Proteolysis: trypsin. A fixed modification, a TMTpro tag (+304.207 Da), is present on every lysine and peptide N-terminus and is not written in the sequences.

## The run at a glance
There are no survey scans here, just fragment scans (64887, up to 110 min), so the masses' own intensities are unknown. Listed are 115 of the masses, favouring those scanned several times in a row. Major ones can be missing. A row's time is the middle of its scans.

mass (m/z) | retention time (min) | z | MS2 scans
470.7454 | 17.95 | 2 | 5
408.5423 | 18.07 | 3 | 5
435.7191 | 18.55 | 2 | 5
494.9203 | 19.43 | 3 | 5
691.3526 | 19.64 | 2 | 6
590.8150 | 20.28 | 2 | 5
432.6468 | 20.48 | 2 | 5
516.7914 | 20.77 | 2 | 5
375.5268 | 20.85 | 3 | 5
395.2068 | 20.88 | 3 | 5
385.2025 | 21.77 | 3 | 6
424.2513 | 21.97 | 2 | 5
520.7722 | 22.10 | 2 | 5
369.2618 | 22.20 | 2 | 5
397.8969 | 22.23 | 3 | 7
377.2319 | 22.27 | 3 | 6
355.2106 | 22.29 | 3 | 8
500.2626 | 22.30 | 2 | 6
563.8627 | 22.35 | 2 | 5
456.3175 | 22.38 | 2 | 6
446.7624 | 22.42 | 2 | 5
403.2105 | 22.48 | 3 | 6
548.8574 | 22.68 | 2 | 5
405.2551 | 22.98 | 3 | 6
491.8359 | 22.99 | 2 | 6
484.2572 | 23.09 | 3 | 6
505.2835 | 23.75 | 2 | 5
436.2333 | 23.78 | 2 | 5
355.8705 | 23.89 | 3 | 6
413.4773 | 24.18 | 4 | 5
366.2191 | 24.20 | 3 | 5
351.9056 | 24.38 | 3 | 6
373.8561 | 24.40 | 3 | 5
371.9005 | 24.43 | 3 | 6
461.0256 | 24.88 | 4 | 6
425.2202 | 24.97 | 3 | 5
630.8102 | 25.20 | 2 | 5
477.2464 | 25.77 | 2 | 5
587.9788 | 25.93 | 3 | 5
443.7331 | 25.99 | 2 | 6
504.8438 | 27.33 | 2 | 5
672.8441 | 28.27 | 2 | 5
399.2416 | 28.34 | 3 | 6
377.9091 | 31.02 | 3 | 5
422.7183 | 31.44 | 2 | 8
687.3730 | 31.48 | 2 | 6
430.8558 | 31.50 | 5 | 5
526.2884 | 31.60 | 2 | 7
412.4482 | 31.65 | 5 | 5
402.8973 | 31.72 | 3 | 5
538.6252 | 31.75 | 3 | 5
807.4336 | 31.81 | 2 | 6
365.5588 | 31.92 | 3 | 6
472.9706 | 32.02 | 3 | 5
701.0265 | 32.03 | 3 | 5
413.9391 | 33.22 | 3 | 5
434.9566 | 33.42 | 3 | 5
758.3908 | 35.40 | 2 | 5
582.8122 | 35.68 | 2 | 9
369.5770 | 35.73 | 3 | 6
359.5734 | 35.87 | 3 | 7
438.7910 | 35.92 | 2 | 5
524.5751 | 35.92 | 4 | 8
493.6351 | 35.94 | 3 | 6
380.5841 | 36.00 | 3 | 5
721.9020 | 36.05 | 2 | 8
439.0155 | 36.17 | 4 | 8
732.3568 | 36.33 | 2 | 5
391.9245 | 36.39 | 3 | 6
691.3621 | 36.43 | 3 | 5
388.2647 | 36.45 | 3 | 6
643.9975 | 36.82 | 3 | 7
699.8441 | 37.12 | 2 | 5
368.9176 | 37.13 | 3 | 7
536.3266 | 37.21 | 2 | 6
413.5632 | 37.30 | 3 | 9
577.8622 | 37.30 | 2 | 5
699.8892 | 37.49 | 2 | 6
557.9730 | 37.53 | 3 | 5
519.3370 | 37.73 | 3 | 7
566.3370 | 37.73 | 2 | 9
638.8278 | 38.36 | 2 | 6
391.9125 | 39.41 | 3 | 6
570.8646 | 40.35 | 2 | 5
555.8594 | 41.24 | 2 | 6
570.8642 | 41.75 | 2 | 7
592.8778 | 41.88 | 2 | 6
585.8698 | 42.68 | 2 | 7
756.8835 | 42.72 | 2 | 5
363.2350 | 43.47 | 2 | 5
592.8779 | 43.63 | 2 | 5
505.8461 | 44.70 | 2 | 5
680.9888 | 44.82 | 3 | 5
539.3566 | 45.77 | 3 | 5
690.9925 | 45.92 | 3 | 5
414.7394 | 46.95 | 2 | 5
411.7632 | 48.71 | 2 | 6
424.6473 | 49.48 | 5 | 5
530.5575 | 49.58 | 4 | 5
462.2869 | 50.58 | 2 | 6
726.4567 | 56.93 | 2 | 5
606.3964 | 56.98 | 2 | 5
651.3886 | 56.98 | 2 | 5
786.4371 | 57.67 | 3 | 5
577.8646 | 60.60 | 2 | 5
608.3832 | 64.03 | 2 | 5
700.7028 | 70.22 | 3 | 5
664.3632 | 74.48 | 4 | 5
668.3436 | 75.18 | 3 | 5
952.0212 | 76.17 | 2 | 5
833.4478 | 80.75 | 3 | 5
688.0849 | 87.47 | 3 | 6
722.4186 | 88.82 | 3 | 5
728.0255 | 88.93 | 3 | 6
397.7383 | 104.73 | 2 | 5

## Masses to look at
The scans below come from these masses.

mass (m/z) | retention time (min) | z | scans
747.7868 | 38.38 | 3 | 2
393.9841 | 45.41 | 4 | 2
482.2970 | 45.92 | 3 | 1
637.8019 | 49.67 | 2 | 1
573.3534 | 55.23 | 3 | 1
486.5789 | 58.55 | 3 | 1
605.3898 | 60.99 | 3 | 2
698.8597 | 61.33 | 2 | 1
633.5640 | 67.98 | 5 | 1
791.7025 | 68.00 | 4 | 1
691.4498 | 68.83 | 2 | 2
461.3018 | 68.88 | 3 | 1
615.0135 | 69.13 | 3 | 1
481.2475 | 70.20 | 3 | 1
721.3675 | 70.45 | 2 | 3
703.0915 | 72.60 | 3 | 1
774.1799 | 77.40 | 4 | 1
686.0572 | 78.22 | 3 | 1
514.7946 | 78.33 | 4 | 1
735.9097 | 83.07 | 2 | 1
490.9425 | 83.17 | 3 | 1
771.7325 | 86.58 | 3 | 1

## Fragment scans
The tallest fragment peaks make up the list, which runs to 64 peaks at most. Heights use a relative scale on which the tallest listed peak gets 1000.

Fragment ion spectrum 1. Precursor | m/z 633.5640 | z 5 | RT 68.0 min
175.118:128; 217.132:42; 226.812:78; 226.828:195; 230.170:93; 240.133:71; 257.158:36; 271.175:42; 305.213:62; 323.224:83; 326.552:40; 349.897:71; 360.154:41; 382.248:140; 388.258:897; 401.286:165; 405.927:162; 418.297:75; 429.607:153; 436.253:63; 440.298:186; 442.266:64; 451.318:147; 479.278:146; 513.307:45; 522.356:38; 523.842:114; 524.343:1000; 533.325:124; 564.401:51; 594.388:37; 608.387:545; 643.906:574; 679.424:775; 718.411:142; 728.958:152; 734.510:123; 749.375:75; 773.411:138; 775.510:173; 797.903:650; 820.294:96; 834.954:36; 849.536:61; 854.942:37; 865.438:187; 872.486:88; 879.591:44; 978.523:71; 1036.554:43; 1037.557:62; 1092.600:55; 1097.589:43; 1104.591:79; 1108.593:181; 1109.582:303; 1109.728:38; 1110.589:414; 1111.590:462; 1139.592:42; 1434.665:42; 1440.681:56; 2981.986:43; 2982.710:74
What each peak is: 451.318 y1+ | 522.356 y2+ | 775.510 y4+ | 388.258 y4++ | 749.375 y10++ | 797.903 y11++ | 879.591 b3+ | 440.298 b3++ | 524.343 b5++ | 608.387 b7++ | 643.906 b8++ | 679.424 b9++ | 728.958 b10++ | 240.133 int(AAP) | 360.154 int(PFD) | 305.213 intact tag
Interpretation: KAAPAPAAAVIPFDTDEDPRAK, high

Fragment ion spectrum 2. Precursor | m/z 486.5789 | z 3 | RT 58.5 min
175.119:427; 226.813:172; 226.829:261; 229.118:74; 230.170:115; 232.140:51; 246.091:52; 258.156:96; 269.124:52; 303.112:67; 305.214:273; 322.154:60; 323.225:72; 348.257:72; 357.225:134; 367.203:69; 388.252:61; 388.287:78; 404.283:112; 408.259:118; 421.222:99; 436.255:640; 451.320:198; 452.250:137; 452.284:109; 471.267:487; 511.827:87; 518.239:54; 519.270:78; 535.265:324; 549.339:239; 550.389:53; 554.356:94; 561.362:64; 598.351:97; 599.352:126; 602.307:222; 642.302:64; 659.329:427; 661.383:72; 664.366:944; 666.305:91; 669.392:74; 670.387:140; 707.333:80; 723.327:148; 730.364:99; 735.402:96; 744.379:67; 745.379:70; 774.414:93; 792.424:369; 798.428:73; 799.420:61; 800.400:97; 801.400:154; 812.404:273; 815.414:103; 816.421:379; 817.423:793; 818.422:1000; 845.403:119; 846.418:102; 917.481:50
What each peak is: 175.119 y1+ | 322.154 y2+ | 421.222 y3+ | 535.265 y4+ | 666.305 y5+ | 723.327 y6+ | 436.255 b1+ | 549.339 b2+ | 664.366 b3+ | 735.402 b4+ | 792.424 b5+ | 258.156 y2-CH4SO+ | 357.225 y3-CH4SO+ | 471.267 y4-CH4SO+ | 518.239 y4-NH3+ | 602.307 y5-CH4SO+ | 659.329 y6-CH4SO+ | 730.364 y7-CH4SO+ | 774.414 b5-H2O+ | 408.259 a1+ | 303.112 int(GMN) | 305.214 intact tag
Interpretation: MLDAGMNVM[Oxidation]R, high

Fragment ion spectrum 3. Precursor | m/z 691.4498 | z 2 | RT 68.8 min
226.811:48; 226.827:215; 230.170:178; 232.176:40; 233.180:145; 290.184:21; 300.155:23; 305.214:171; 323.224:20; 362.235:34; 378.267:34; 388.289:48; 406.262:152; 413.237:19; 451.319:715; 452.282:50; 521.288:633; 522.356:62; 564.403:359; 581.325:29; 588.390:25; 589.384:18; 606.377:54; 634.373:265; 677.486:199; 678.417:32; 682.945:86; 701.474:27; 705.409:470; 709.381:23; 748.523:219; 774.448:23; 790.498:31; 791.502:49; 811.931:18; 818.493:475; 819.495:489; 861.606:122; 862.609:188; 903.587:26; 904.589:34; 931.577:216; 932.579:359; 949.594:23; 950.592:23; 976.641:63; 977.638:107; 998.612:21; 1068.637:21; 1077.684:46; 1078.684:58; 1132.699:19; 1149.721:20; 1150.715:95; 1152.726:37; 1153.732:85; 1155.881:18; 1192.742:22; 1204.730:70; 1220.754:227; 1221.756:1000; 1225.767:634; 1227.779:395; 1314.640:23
What each peak is: 451.319 y1+ | 564.403 y2+ | 677.486 y3+ | 748.523 y4+ | 861.606 y5+ | 976.641 y6+ | 406.262 b1+ | 521.288 b2+ | 634.373 b3+ | 705.409 b4+ | 818.493 b5+ | 931.577 b6+ | 378.267 a1+ | 606.377 a3+ | 790.498 a5+ | 903.587 a6+ | 300.155 int(DIA) | 413.237 int(DIAL) | 305.214 intact tag | 819.495 b5+ isotope
Interpretation: TDIALIK, high

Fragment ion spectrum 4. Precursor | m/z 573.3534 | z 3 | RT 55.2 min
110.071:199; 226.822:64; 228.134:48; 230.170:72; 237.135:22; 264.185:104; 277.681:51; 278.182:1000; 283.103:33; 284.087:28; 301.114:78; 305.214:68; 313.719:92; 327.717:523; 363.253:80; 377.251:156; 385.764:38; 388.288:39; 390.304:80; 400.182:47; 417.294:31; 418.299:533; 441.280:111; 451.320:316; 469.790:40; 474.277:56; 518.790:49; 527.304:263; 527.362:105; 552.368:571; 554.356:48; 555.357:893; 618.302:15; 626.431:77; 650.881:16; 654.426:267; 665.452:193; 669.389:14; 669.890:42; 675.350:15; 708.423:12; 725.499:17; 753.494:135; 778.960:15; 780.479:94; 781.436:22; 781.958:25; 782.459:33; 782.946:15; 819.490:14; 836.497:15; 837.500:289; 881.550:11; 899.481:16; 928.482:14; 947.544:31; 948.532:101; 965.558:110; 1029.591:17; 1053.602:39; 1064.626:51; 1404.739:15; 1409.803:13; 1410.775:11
What each peak is: 451.320 y1+ | 552.368 y2+ | 665.452 y3+ | 780.479 y4+ | 837.500 y5+ | 965.558 y6+ | 1064.626 y7+ | 650.881 y9++ | 418.299 b1+ | 555.357 b2+ | 278.182 b2++ | 654.426 b3+ | 327.717 b3++ | 753.494 b4+ | 377.251 b4++ | 881.550 b5+ | 441.280 b5++ | 469.790 b6++ | 1053.602 b7+ | 527.304 b7++ | 819.490 y5-H2O+ | 947.544 y6-H2O+ | 948.532 y6-NH3+ | 474.277 y6-H2O++ | 518.790 b7-NH3++ | 390.304 a1+ | 527.362 a2+ | 626.431 a3+ | 725.499 a4+ | 228.134 int(VQ) | 237.135 int(HV) | 301.114 int(QGD) | 400.182 int(VQGD) | 110.071 H immonium | 305.214 intact tag
Interpretation: IHVVQGDITK, high

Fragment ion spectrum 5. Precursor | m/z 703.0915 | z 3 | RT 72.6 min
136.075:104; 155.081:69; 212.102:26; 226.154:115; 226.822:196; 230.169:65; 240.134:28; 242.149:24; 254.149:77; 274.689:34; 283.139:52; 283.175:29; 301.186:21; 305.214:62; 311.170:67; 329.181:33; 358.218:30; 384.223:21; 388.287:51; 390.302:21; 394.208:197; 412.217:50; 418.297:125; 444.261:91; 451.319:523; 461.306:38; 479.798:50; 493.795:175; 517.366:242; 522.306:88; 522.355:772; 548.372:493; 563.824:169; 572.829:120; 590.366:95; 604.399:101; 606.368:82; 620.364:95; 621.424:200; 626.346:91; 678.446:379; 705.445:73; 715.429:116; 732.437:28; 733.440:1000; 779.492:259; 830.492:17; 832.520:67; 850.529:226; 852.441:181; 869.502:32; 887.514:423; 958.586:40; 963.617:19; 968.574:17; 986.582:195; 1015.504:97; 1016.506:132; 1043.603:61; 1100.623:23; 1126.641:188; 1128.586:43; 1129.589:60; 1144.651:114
What each peak is: 451.319 y1+ | 522.355 y2+ | 621.424 y3+ | 678.446 y4+ | 779.492 y5+ | 850.529 y6+ | 963.617 y7+ | 418.297 b1+ | 517.366 b2+ | 604.399 b3+ | 733.440 b4+ | 830.492 b5+ | 887.514 b6+ | 986.582 b7+ | 1043.603 b8+ | 1144.651 b9+ | 832.520 y6-H2O+ | 715.429 b4-H2O+ | 869.502 b6-H2O+ | 968.574 b7-H2O+ | 1126.641 b9-H2O+ | 390.302 a1+ | 705.445 a4+ | 958.586 a7+ | 155.081 int(PG) | 254.149 int(PGV) | 311.170 int(PGVG) | 329.181 int(ATGV) | 412.217 int(PGVGT) | 305.214 intact tag
Interpretation: LVSEPGVGTIATGVAK, high

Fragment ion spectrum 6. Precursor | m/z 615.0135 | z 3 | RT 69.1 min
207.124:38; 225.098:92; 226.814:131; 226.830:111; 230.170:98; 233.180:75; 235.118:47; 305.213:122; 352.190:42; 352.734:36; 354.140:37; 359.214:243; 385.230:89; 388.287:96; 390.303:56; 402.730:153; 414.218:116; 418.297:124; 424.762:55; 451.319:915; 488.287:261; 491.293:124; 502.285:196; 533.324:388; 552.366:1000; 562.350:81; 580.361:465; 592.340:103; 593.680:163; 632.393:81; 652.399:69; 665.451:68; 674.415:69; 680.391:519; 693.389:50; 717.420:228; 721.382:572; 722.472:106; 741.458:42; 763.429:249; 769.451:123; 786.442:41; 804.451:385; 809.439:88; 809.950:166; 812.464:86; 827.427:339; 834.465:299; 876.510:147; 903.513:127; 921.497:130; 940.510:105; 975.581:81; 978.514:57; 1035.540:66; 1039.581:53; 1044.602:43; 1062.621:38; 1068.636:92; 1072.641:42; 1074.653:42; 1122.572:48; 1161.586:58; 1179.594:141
What each peak is: 451.319 y1+ | 580.361 y2+ | 717.420 y3+ | 359.214 y3++ | 804.451 y4+ | 402.730 y4++ | 903.513 y5+ | 418.297 b1+ | 533.324 b2+ | 680.391 b3+ | 827.427 b4+ | 940.510 b5+ | 1039.581 b6+ | 562.350 y2-H2O+ | 786.442 y4-H2O+ | 763.429 b4-CH4SO+ | 876.510 b5-CH4SO+ | 975.581 b6-CH4SO+ | 390.303 a1+ | 652.399 a3+ | 593.680 p-CH4SO+++ | 225.098 int(SH) | 354.140 int(SHE) | 305.213 intact tag
Interpretation: LDFM[Oxidation]IVSHEK, high

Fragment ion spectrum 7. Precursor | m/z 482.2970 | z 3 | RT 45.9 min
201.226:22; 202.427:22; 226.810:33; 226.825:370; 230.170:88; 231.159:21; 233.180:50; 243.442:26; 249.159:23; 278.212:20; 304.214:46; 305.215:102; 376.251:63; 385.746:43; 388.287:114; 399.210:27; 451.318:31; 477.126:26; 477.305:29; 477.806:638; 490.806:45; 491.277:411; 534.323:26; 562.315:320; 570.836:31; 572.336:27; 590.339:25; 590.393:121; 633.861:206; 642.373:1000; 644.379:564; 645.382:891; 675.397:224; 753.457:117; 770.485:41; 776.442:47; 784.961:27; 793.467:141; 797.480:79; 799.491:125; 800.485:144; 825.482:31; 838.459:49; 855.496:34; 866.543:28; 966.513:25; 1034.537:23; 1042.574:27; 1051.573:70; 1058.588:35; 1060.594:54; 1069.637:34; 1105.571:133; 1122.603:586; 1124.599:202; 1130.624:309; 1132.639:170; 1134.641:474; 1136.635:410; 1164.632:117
What each peak is: 304.214 y2++ | 770.485 y3+ | 385.746 y3++ | 477.806 y5++ | 1069.637 y6+ | 376.251 b1+ | 491.277 b2+ | 562.315 b3+ | 675.397 b4+ | 838.459 b5+ | 590.393 y2-NH3+ | 753.457 y3-NH3+ | 866.543 y4-NH3+ | 534.323 a3+ | 305.215 intact tag
Interpretation: ADALYKR, fairly high

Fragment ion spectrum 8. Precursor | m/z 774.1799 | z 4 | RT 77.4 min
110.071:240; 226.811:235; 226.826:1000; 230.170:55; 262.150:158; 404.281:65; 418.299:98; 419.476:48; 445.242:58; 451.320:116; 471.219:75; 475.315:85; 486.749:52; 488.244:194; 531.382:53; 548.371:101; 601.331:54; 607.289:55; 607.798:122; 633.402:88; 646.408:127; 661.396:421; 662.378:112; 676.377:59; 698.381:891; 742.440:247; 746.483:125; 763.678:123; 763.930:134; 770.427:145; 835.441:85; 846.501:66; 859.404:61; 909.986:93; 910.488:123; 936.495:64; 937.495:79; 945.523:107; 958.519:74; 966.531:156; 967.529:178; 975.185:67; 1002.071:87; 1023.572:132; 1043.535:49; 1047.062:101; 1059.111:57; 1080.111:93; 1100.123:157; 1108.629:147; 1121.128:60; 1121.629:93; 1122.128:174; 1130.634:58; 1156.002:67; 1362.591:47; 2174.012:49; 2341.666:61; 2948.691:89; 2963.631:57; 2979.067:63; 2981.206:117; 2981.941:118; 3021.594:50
What each peak is: 262.150 y2+ | 488.244 y4+ | 601.331 y5+ | 698.381 y6+ | 835.441 y7+ | 936.495 y8+ | 418.299 b1+ | 531.382 b2+ | 646.408 b3+ | 909.986 b13++ | 966.531 b14++ | 471.219 y4-NH3+ | 1121.128 b17-H2O++ | 1121.629 b17-NH3++ | 110.071 H immonium | 910.488 b13++ isotope | 1122.128 b17-NH3++ isotope
Interpretation: LLDQ[Deamidated]ARYSSRPPEILLTHPLPESR, fairly high

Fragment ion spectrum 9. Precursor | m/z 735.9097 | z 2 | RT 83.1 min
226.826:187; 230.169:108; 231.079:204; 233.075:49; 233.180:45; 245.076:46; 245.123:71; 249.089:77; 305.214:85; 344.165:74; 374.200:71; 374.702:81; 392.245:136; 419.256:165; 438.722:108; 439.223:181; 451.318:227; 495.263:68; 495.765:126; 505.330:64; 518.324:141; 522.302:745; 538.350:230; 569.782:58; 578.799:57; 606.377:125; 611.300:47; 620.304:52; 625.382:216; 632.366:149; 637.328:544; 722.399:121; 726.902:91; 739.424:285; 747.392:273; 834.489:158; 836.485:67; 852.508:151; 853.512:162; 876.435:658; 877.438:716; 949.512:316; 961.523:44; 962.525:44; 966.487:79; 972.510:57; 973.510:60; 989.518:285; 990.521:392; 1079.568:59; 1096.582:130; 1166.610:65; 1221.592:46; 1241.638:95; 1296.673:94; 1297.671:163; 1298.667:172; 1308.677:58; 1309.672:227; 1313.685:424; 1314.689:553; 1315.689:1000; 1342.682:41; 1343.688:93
What each peak is: 522.302 y4+ | 637.328 y5+ | 966.487 y8+ | 1079.568 y9+ | 392.245 b1+ | 505.330 b2+ | 606.377 b3+ | 834.489 b5+ | 949.512 b6+ | 1096.582 b7+ | 245.123 y2-NH3+ | 620.304 y5-NH3+ | 726.902 p-H2O++ | 305.214 intact tag
Interpretation: SLTLDDFLSR, high
Probable second peptide in the scan: NVNDELM[Oxidation]TLLNSSK/3 at m/z 734.73, with 451.318 y1+ | 518.324 b2+ | 538.350 y2+ | 625.382 y3+ | 632.366 b3+ | 739.424 y4+ | 747.392 b4+ | 852.508 y5+ | 876.435 b5+ | 989.518 b6+

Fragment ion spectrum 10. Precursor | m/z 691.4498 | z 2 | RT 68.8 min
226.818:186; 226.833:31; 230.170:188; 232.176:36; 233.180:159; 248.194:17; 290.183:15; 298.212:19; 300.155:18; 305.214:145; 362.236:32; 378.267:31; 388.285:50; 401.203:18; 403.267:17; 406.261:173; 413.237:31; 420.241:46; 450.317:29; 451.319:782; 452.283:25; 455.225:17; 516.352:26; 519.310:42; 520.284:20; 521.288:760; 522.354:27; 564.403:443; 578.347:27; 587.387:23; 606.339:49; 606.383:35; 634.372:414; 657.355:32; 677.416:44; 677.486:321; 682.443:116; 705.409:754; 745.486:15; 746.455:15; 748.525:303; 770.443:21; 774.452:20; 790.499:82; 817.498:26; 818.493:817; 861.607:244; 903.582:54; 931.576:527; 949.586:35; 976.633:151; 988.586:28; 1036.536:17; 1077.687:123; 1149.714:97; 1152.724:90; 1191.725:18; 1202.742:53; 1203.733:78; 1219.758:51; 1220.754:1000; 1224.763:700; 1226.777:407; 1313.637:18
Same precursor as scan 3 and at about the same time. Shared peaks include that scan's b5+, b6+, y1+, y2+, y3+, y4+, y5+ and y6+.
What each peak is: 451.319 y1+ | 564.403 y2+ | 677.486 y3+ | 748.525 y4+ | 861.607 y5+ | 976.633 y6+ | 406.261 b1+ | 521.288 b2+ | 634.372 b3+ | 705.409 b4+ | 818.493 b5+ | 931.576 b6+ | 378.267 a1+ | 606.383 a3+ | 677.416 a4+ | 790.499 a5+ | 903.582 a6+ | 682.443 p-H2O++ | 298.212 int(IAL) | 300.155 int(DIA) | 413.237 int(DIAL) | 305.214 intact tag
Interpretation: TDIALIK, high

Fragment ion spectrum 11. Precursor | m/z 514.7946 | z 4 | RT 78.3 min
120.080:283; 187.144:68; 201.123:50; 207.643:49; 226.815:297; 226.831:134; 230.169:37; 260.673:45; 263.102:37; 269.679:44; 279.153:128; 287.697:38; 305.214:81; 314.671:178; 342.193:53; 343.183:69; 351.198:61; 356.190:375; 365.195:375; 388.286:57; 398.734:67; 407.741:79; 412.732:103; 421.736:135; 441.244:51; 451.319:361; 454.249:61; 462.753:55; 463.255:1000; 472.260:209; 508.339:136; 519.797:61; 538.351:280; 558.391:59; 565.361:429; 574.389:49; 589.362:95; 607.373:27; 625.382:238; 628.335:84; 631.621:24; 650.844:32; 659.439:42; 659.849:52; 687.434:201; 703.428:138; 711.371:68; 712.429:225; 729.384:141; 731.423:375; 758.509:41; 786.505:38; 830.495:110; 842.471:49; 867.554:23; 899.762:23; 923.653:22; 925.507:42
What each peak is: 451.319 y1+ | 538.351 y2+ | 269.679 y2++ | 625.382 y3+ | 279.153 b2++ | 628.335 b3+ | 314.671 b3++ | 729.384 b4+ | 365.195 b4++ | 842.471 b5+ | 421.736 b5++ | 472.260 b6++ | 659.849 b9++ | 260.673 y2-H2O++ | 607.373 y3-H2O+ | 711.371 b4-H2O+ | 356.190 b4-H2O++ | 412.732 b5-H2O++ | 925.507 b6-H2O+ | 463.255 b6-H2O++ | 519.797 b7-H2O++ | 650.844 b9-H2O++ | 201.123 int(LS) | 263.102 int(FD) | 120.080 F immonium | 305.214 intact tag
Interpretation: HDATITLFDLSSK, high

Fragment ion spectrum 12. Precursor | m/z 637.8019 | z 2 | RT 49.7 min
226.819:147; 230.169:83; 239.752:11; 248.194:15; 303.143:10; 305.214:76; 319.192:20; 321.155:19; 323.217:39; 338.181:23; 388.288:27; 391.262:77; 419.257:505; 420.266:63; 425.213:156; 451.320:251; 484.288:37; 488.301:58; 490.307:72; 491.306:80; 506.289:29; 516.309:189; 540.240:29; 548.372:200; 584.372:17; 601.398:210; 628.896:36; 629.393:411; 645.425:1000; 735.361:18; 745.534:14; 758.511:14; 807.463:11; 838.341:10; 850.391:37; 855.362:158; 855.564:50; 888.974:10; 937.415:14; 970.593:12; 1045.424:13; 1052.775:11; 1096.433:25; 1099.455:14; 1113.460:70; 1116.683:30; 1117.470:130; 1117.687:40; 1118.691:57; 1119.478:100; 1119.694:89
What each peak is: 338.181 y2+ | 425.213 y3+ | 540.240 y4+ | 855.362 y6+ | 735.361 b3+ | 850.391 b4+ | 937.415 b5+ | 321.155 y2-NH3+ | 838.341 y6-NH3+ | 305.214 intact tag
Interpretation: DWEDSYR, fairly high

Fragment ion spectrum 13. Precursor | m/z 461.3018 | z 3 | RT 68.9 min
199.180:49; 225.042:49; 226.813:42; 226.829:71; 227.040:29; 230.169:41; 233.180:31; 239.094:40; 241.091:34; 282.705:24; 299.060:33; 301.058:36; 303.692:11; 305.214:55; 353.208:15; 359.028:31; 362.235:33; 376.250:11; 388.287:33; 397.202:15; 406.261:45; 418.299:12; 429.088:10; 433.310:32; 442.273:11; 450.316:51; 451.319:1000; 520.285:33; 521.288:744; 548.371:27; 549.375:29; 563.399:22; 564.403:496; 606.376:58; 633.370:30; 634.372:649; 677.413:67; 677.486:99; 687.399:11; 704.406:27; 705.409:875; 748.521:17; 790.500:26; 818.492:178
The same neutral mass as scan 3, in a different charge state and at about the same time. The peaks in common include that scan's b2+, b3+, b4+, b5+, y1+, y2+, y3+ and y4+.
What each peak is: 451.319 y1+ | 564.403 y2+ | 282.705 y2++ | 677.486 y3+ | 748.521 y4+ | 406.261 b1+ | 521.288 b2+ | 634.372 b3+ | 705.409 b4+ | 818.492 b5+ | 433.310 y1-H2O+ | 687.399 b4-H2O+ | 606.376 a3+ | 677.413 a4+ | 790.500 a5+ | 305.214 intact tag
Interpretation: TDIALIK, fairly high

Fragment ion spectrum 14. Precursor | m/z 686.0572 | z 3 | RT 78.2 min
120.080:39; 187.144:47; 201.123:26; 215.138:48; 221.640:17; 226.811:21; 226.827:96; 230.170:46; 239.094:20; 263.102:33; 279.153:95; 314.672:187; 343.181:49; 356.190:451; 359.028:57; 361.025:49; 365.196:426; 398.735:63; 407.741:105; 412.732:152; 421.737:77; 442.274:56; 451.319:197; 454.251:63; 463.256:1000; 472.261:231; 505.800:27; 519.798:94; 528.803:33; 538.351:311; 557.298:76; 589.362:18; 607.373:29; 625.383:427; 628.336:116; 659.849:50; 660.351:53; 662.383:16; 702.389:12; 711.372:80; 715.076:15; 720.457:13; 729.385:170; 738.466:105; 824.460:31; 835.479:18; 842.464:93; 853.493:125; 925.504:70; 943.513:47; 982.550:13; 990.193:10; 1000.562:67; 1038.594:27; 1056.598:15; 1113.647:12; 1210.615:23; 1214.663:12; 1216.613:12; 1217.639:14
The same neutral mass as scan 11, at another charge and at about the same time. The peaks in common include scan 11's b4++, b5+, b5++, b6++, b9++, y1+, y2+ and y3+.
What each peak is: 451.319 y1+ | 538.351 y2+ | 625.383 y3+ | 738.466 y4+ | 853.493 y5+ | 1000.562 y6+ | 1113.647 y7+ | 442.274 b1+ | 221.640 b1++ | 557.298 b2+ | 279.153 b2++ | 628.336 b3+ | 314.672 b3++ | 729.385 b4+ | 365.196 b4++ | 842.464 b5+ | 421.737 b5++ | 943.513 b6+ | 472.261 b6++ | 1056.598 b7+ | 528.803 b7++ | 659.849 b9++ | 607.373 y3-H2O+ | 720.457 y4-H2O+ | 835.479 y5-H2O+ | 982.550 y6-H2O+ | 711.372 b4-H2O+ | 356.190 b4-H2O++ | 824.460 b5-H2O+ | 412.732 b5-H2O++ | 925.504 b6-H2O+ | 463.256 b6-H2O++ | 1038.594 b7-H2O+ | 519.798 b7-H2O++ | 187.144 int(TI-CO) | 201.123 int(LS) | 215.138 int(TI) | 263.102 int(FD) | 120.080 F immonium | 660.351 b9++ isotope
Interpretation: HDATITLFDLSSK, high

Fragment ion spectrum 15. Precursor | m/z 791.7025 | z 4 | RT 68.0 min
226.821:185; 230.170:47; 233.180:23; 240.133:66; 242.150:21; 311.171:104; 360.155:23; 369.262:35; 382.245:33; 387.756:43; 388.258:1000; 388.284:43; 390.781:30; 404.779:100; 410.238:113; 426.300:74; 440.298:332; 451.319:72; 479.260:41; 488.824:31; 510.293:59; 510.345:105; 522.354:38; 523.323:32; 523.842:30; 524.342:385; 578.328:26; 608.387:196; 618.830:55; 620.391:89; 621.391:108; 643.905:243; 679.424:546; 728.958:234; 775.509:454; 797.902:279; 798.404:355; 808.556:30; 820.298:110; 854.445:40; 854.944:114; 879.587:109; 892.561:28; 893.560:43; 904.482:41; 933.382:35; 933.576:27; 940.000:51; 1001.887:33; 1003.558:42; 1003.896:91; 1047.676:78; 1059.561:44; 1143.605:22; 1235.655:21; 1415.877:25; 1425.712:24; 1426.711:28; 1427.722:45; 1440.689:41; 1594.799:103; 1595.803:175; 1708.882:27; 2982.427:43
The same neutral mass as scan 1, in a different charge state and at about the same time. Recurring here: scan 1's b8++, b9++, b10++, y1+, y2+, y4+, y4++ and y11++.
What each peak is: 451.319 y1+ | 522.354 y2+ | 226.821 y3+++ | 775.509 y4+ | 388.258 y4++ | 510.293 y6++ | 1235.655 y8+ | 1594.799 y11+ | 797.902 y11++ | 854.445 y12++ | 369.262 b1++ | 808.556 b2+ | 404.779 b2++ | 879.587 b3+ | 440.298 b3++ | 488.824 b4++ | 1047.676 b5+ | 524.342 b5++ | 608.387 b7++ | 643.905 b8++ | 679.424 b9++ | 728.958 b10++ | 240.133 int(AAP) | 242.150 int(AAV) | 311.171 int(AAPA) | 360.155 int(PFD) | 410.238 int(PAAAV) | 479.260 int(PAPAAA) | 523.323 int(PAAAVI) | 798.404 y11++ isotope | 1595.803 y11+ isotope
Interpretation: KAAPAPAAAVIPFDTDEDPRAK, high

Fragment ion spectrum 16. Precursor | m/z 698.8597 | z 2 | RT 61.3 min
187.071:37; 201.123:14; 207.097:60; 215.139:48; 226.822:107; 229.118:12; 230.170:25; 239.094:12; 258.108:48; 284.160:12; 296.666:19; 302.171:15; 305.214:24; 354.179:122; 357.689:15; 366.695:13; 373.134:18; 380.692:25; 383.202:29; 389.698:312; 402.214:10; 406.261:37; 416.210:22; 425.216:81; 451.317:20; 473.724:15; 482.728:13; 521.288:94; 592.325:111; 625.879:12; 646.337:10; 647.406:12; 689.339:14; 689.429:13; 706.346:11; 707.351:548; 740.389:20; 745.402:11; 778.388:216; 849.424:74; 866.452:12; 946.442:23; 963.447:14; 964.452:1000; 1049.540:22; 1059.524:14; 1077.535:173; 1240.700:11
What each peak is: 207.097 y2+ | 406.261 b1+ | 521.288 b2+ | 592.325 b3+ | 707.351 b4+ | 778.388 b5+ | 849.424 b6+ | 964.452 b7+ | 1077.535 b8+ | 302.171 y3-H2O+ | 689.339 b4-H2O+ | 946.442 b7-H2O+ | 1059.524 b8-H2O+ | 1049.540 a8+ | 187.071 int(DA) | 201.123 int(DL-CO) | 215.139 int(IT) | 229.118 int(DL) | 258.108 int(ADA) | 373.134 int(DADA) | 305.214 intact tag
Interpretation: TDADAADLITS, high

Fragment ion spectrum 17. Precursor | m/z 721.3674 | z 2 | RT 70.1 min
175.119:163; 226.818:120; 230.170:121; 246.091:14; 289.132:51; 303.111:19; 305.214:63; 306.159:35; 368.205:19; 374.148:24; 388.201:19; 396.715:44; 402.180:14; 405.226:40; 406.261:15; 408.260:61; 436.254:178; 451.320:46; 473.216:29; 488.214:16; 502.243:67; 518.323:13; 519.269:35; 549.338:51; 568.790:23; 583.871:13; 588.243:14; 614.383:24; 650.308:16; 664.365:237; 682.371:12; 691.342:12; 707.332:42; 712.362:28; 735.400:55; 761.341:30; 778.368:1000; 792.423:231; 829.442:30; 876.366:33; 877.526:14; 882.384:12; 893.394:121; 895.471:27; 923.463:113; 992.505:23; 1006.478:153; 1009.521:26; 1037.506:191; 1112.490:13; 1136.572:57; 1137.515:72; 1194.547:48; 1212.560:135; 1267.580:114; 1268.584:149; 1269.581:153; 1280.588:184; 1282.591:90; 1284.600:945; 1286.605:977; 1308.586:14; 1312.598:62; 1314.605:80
Relative to scan 2, the neutral mass is about 15.99 Da lighter. Recurring here: that scan's b1+, b2+, b3+, b4+, b5+ and y1+. Shifted by that mass: that scan's y2+ to 306.159, y3+ to 405.226, y4+ to 519.269, y5+ to 650.308, y6+ to 707.332.
What each peak is: 175.119 y1+ | 306.159 y2+ | 405.226 y3+ | 519.269 y4+ | 650.308 y5+ | 707.332 y6+ | 778.368 y7+ | 893.394 y8+ | 1006.478 y9+ | 436.254 b1+ | 549.338 b2+ | 664.365 b3+ | 735.400 b4+ | 792.423 b5+ | 923.463 b6+ | 1037.506 b7+ | 1136.572 b8+ | 289.132 y2-NH3+ | 388.201 y3-NH3+ | 502.243 y4-NH3+ | 761.341 y7-NH3+ | 876.366 y8-NH3+ | 408.260 a1+ | 895.471 a6+ | 712.362 p-H2O++ | 246.091 int(MN) | 303.111 int(GMN) | 374.148 int(AGMN) | 402.180 int(GMNV) | 305.214 intact tag
Interpretation: MLDAGMNVMR, high

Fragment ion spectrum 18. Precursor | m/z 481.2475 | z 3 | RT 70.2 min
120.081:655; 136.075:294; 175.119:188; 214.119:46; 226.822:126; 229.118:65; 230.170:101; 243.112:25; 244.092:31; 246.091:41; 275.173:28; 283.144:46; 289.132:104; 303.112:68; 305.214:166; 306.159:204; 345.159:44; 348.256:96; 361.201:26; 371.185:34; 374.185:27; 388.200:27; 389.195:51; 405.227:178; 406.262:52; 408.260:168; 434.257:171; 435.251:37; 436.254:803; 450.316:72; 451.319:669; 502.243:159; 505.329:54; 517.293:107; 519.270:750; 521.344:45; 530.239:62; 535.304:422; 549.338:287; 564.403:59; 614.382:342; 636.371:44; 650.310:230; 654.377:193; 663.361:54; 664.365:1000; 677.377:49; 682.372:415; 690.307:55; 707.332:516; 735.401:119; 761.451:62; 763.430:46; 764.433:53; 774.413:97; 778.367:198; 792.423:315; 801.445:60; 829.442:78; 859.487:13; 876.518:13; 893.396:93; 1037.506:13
Same neutral mass as scan 17, in a different charge state and at about the same time. Recurring here: scan 17's y1+, y2+, y3+, y4+, y5+, y6+, y7+ and y8+.
What each peak is: 175.119 y1+ | 306.159 y2+ | 405.227 y3+ | 519.270 y4+ | 650.310 y5+ | 707.332 y6+ | 778.367 y7+ | 893.396 y8+ | 436.254 b1+ | 549.338 b2+ | 664.365 b3+ | 735.401 b4+ | 792.423 b5+ | 1037.506 b7+ | 289.132 y2-NH3+ | 388.200 y3-NH3+ | 502.243 y4-NH3+ | 690.307 y6-NH3+ | 774.413 b5-H2O+ | 408.260 a1+ | 521.344 a2+ | 636.371 a3+ | 764.433 a5+ | 214.119 int(NV) | 229.118 int(LD) | 244.092 int(DAG) | 246.091 int(MN) | 303.112 int(GMN) | 345.159 int(MNV) | 305.214 intact tag
Interpretation: MLDAGMNVMR, high

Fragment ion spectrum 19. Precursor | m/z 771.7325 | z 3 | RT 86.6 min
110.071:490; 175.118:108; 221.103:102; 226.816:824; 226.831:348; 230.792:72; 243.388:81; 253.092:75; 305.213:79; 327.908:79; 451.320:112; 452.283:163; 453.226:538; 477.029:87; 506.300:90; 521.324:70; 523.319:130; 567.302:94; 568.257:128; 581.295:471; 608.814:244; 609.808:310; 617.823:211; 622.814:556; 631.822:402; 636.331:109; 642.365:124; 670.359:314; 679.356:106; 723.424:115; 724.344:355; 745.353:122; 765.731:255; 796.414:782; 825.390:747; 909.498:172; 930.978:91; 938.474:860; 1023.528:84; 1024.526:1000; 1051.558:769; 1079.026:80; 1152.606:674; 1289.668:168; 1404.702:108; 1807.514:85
What each peak is: 175.118 y1+ | 453.226 y3+ | 568.257 y4+ | 724.344 y6+ | 825.390 y7+ | 938.474 y8+ | 1051.558 y9+ | 1152.606 y10+ | 1289.668 y11+ | 1404.702 y12+ | 452.283 b1+ | 523.319 b2+ | 796.414 b5+ | 909.498 b6+ | 1024.526 b7+ | 581.295 b8++ | 631.822 b9++ | 930.978 b15++ | 636.331 y11-H2O++ | 622.814 b9-H2O++ | 679.356 b10-H2O++ | 765.731 p-H2O+++ | 253.092 int(DH) | 110.071 H immonium | 305.213 intact tag
Interpretation: FATGDIDHTLLTGVDFMR, high

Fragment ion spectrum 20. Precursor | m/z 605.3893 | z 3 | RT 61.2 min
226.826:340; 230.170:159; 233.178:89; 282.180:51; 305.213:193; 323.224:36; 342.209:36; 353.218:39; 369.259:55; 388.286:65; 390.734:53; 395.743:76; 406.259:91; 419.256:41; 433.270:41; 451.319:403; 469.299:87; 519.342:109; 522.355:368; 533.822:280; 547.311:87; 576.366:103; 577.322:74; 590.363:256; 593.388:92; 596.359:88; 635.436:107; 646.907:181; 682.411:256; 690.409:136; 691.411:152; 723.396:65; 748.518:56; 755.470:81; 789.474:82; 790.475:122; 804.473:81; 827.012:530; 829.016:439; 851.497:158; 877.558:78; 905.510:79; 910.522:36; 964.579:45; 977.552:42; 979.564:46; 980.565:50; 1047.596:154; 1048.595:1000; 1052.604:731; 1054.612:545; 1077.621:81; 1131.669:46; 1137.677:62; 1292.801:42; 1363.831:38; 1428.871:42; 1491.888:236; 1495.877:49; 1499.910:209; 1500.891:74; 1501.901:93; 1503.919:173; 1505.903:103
What each peak is: 451.319 y1+ | 522.355 y2+ | 635.436 y3+ | 748.518 y4+ | 877.558 y5+ | 369.259 b1++ | 469.299 b3++ | 533.822 b4++ | 590.363 b5++ | 1292.801 b6+ | 646.907 b6++ | 1363.831 b7+ | 682.411 b7++ | 305.213 intact tag
Interpretation: KAQ[Deamidated]ELLAK, fairly high

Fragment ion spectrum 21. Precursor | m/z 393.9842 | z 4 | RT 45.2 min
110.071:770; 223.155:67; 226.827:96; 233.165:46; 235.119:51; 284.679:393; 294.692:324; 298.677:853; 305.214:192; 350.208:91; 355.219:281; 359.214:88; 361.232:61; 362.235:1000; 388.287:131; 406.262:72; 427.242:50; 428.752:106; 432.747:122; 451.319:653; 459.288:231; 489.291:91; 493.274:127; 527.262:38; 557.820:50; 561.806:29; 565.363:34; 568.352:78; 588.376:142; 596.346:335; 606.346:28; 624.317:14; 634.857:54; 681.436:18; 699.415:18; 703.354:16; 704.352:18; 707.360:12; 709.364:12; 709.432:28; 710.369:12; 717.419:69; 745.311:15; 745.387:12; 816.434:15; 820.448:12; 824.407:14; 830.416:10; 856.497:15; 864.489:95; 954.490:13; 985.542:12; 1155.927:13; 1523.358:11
What each peak is: 451.319 y1+ | 588.376 y2+ | 294.692 y2++ | 717.419 y3+ | 359.214 y3++ | 864.489 y4+ | 432.747 y4++ | 489.291 y5++ | 557.820 y6++ | 606.346 y7++ | 362.235 b1+ | 459.288 b2+ | 596.346 b3+ | 298.677 b3++ | 709.432 b4+ | 355.219 b4++ | 856.497 b5+ | 428.752 b5++ | 985.542 b6+ | 493.274 b6++ | 561.806 b7++ | 699.415 y3-H2O+ | 350.208 y3-H2O++ | 568.352 a3+ | 681.436 a4+ | 235.119 int(PH) | 527.262 int(HIFE) | 624.317 int(PHIFE) | 110.071 H immonium | 305.214 intact tag
Interpretation: GPHIFEHK, high

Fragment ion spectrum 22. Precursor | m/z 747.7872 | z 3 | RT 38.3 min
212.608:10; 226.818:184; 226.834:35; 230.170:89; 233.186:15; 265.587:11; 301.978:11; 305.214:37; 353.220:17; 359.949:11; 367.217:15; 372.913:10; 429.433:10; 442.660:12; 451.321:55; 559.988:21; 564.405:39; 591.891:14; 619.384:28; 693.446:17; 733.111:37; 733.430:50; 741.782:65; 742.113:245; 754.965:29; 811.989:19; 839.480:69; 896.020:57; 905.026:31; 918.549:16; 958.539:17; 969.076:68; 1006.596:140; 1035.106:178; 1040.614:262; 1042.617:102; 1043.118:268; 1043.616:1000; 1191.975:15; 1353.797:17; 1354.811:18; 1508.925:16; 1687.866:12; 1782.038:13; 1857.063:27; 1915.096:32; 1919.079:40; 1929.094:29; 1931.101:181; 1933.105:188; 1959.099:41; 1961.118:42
What each peak is: 451.321 y1+ | 564.405 y2+ | 693.446 y3+ | 591.891 y5++ | 1508.925 y8+ | 754.965 y8++ | 811.989 y9++ | 918.549 y11++ | 619.384 b3+ | 733.430 b4+ | 367.217 b4++ | 958.539 b6+ | 839.480 b10++ | 896.020 b11++ | 741.782 p-H2O+++ | 742.113 p-NH3+++ | 305.214 intact tag
Interpretation: TGRNPQTGKEIK, high

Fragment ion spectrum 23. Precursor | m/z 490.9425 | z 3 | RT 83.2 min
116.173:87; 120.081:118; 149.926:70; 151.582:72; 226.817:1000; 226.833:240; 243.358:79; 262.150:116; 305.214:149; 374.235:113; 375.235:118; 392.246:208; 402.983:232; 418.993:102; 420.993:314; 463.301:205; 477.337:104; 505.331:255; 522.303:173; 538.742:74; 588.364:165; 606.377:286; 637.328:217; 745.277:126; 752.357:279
The same neutral mass as scan 9, at another charge and at about the same time. The peaks in common include that scan's b1+, b2+, b3+, y4+ and y5+.
What each peak is: 262.150 y2+ | 375.235 y3+ | 522.303 y4+ | 637.328 y5+ | 752.357 y6+ | 392.246 b1+ | 505.331 b2+ | 606.377 b3+ | 588.364 b3-H2O+ | 477.337 a2+ | 120.081 F immonium | 305.214 intact tag
Interpretation: SLTLDDFLSR, high

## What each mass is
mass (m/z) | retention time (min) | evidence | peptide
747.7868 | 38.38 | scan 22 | TGRNPQTGKEIK
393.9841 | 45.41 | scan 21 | GPHIFEHK
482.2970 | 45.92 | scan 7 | ADALYKR
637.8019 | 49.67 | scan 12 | DWEDSYR
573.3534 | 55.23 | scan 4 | IHVVQGDITK
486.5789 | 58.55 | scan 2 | MLDAGMNVM[Oxidation]R
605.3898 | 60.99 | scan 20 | KAQ[Deamidated]ELLAK
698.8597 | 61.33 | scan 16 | TDADAADLITS
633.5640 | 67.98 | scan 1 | KAAPAPAAAVIPFDTDEDPRAK
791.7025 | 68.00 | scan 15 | KAAPAPAAAVIPFDTDEDPRAK
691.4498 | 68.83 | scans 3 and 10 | TDIALIK
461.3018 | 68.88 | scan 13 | TDIALIK
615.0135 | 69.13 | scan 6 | LDFM[Oxidation]IVSHEK
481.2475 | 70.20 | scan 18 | MLDAGMNVMR
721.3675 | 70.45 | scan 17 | MLDAGMNVMR
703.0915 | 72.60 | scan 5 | LVSEPGVGTIATGVAK
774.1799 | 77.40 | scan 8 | LLDQ[Deamidated]ARYSSRPPEILLTHPLPESR
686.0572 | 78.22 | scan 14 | HDATITLFDLSSK
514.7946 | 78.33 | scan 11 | HDATITLFDLSSK
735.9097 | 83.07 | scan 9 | SLTLDDFLSR
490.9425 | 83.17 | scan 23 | SLTLDDFLSR
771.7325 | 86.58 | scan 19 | FATGDIDHTLLTGVDFMR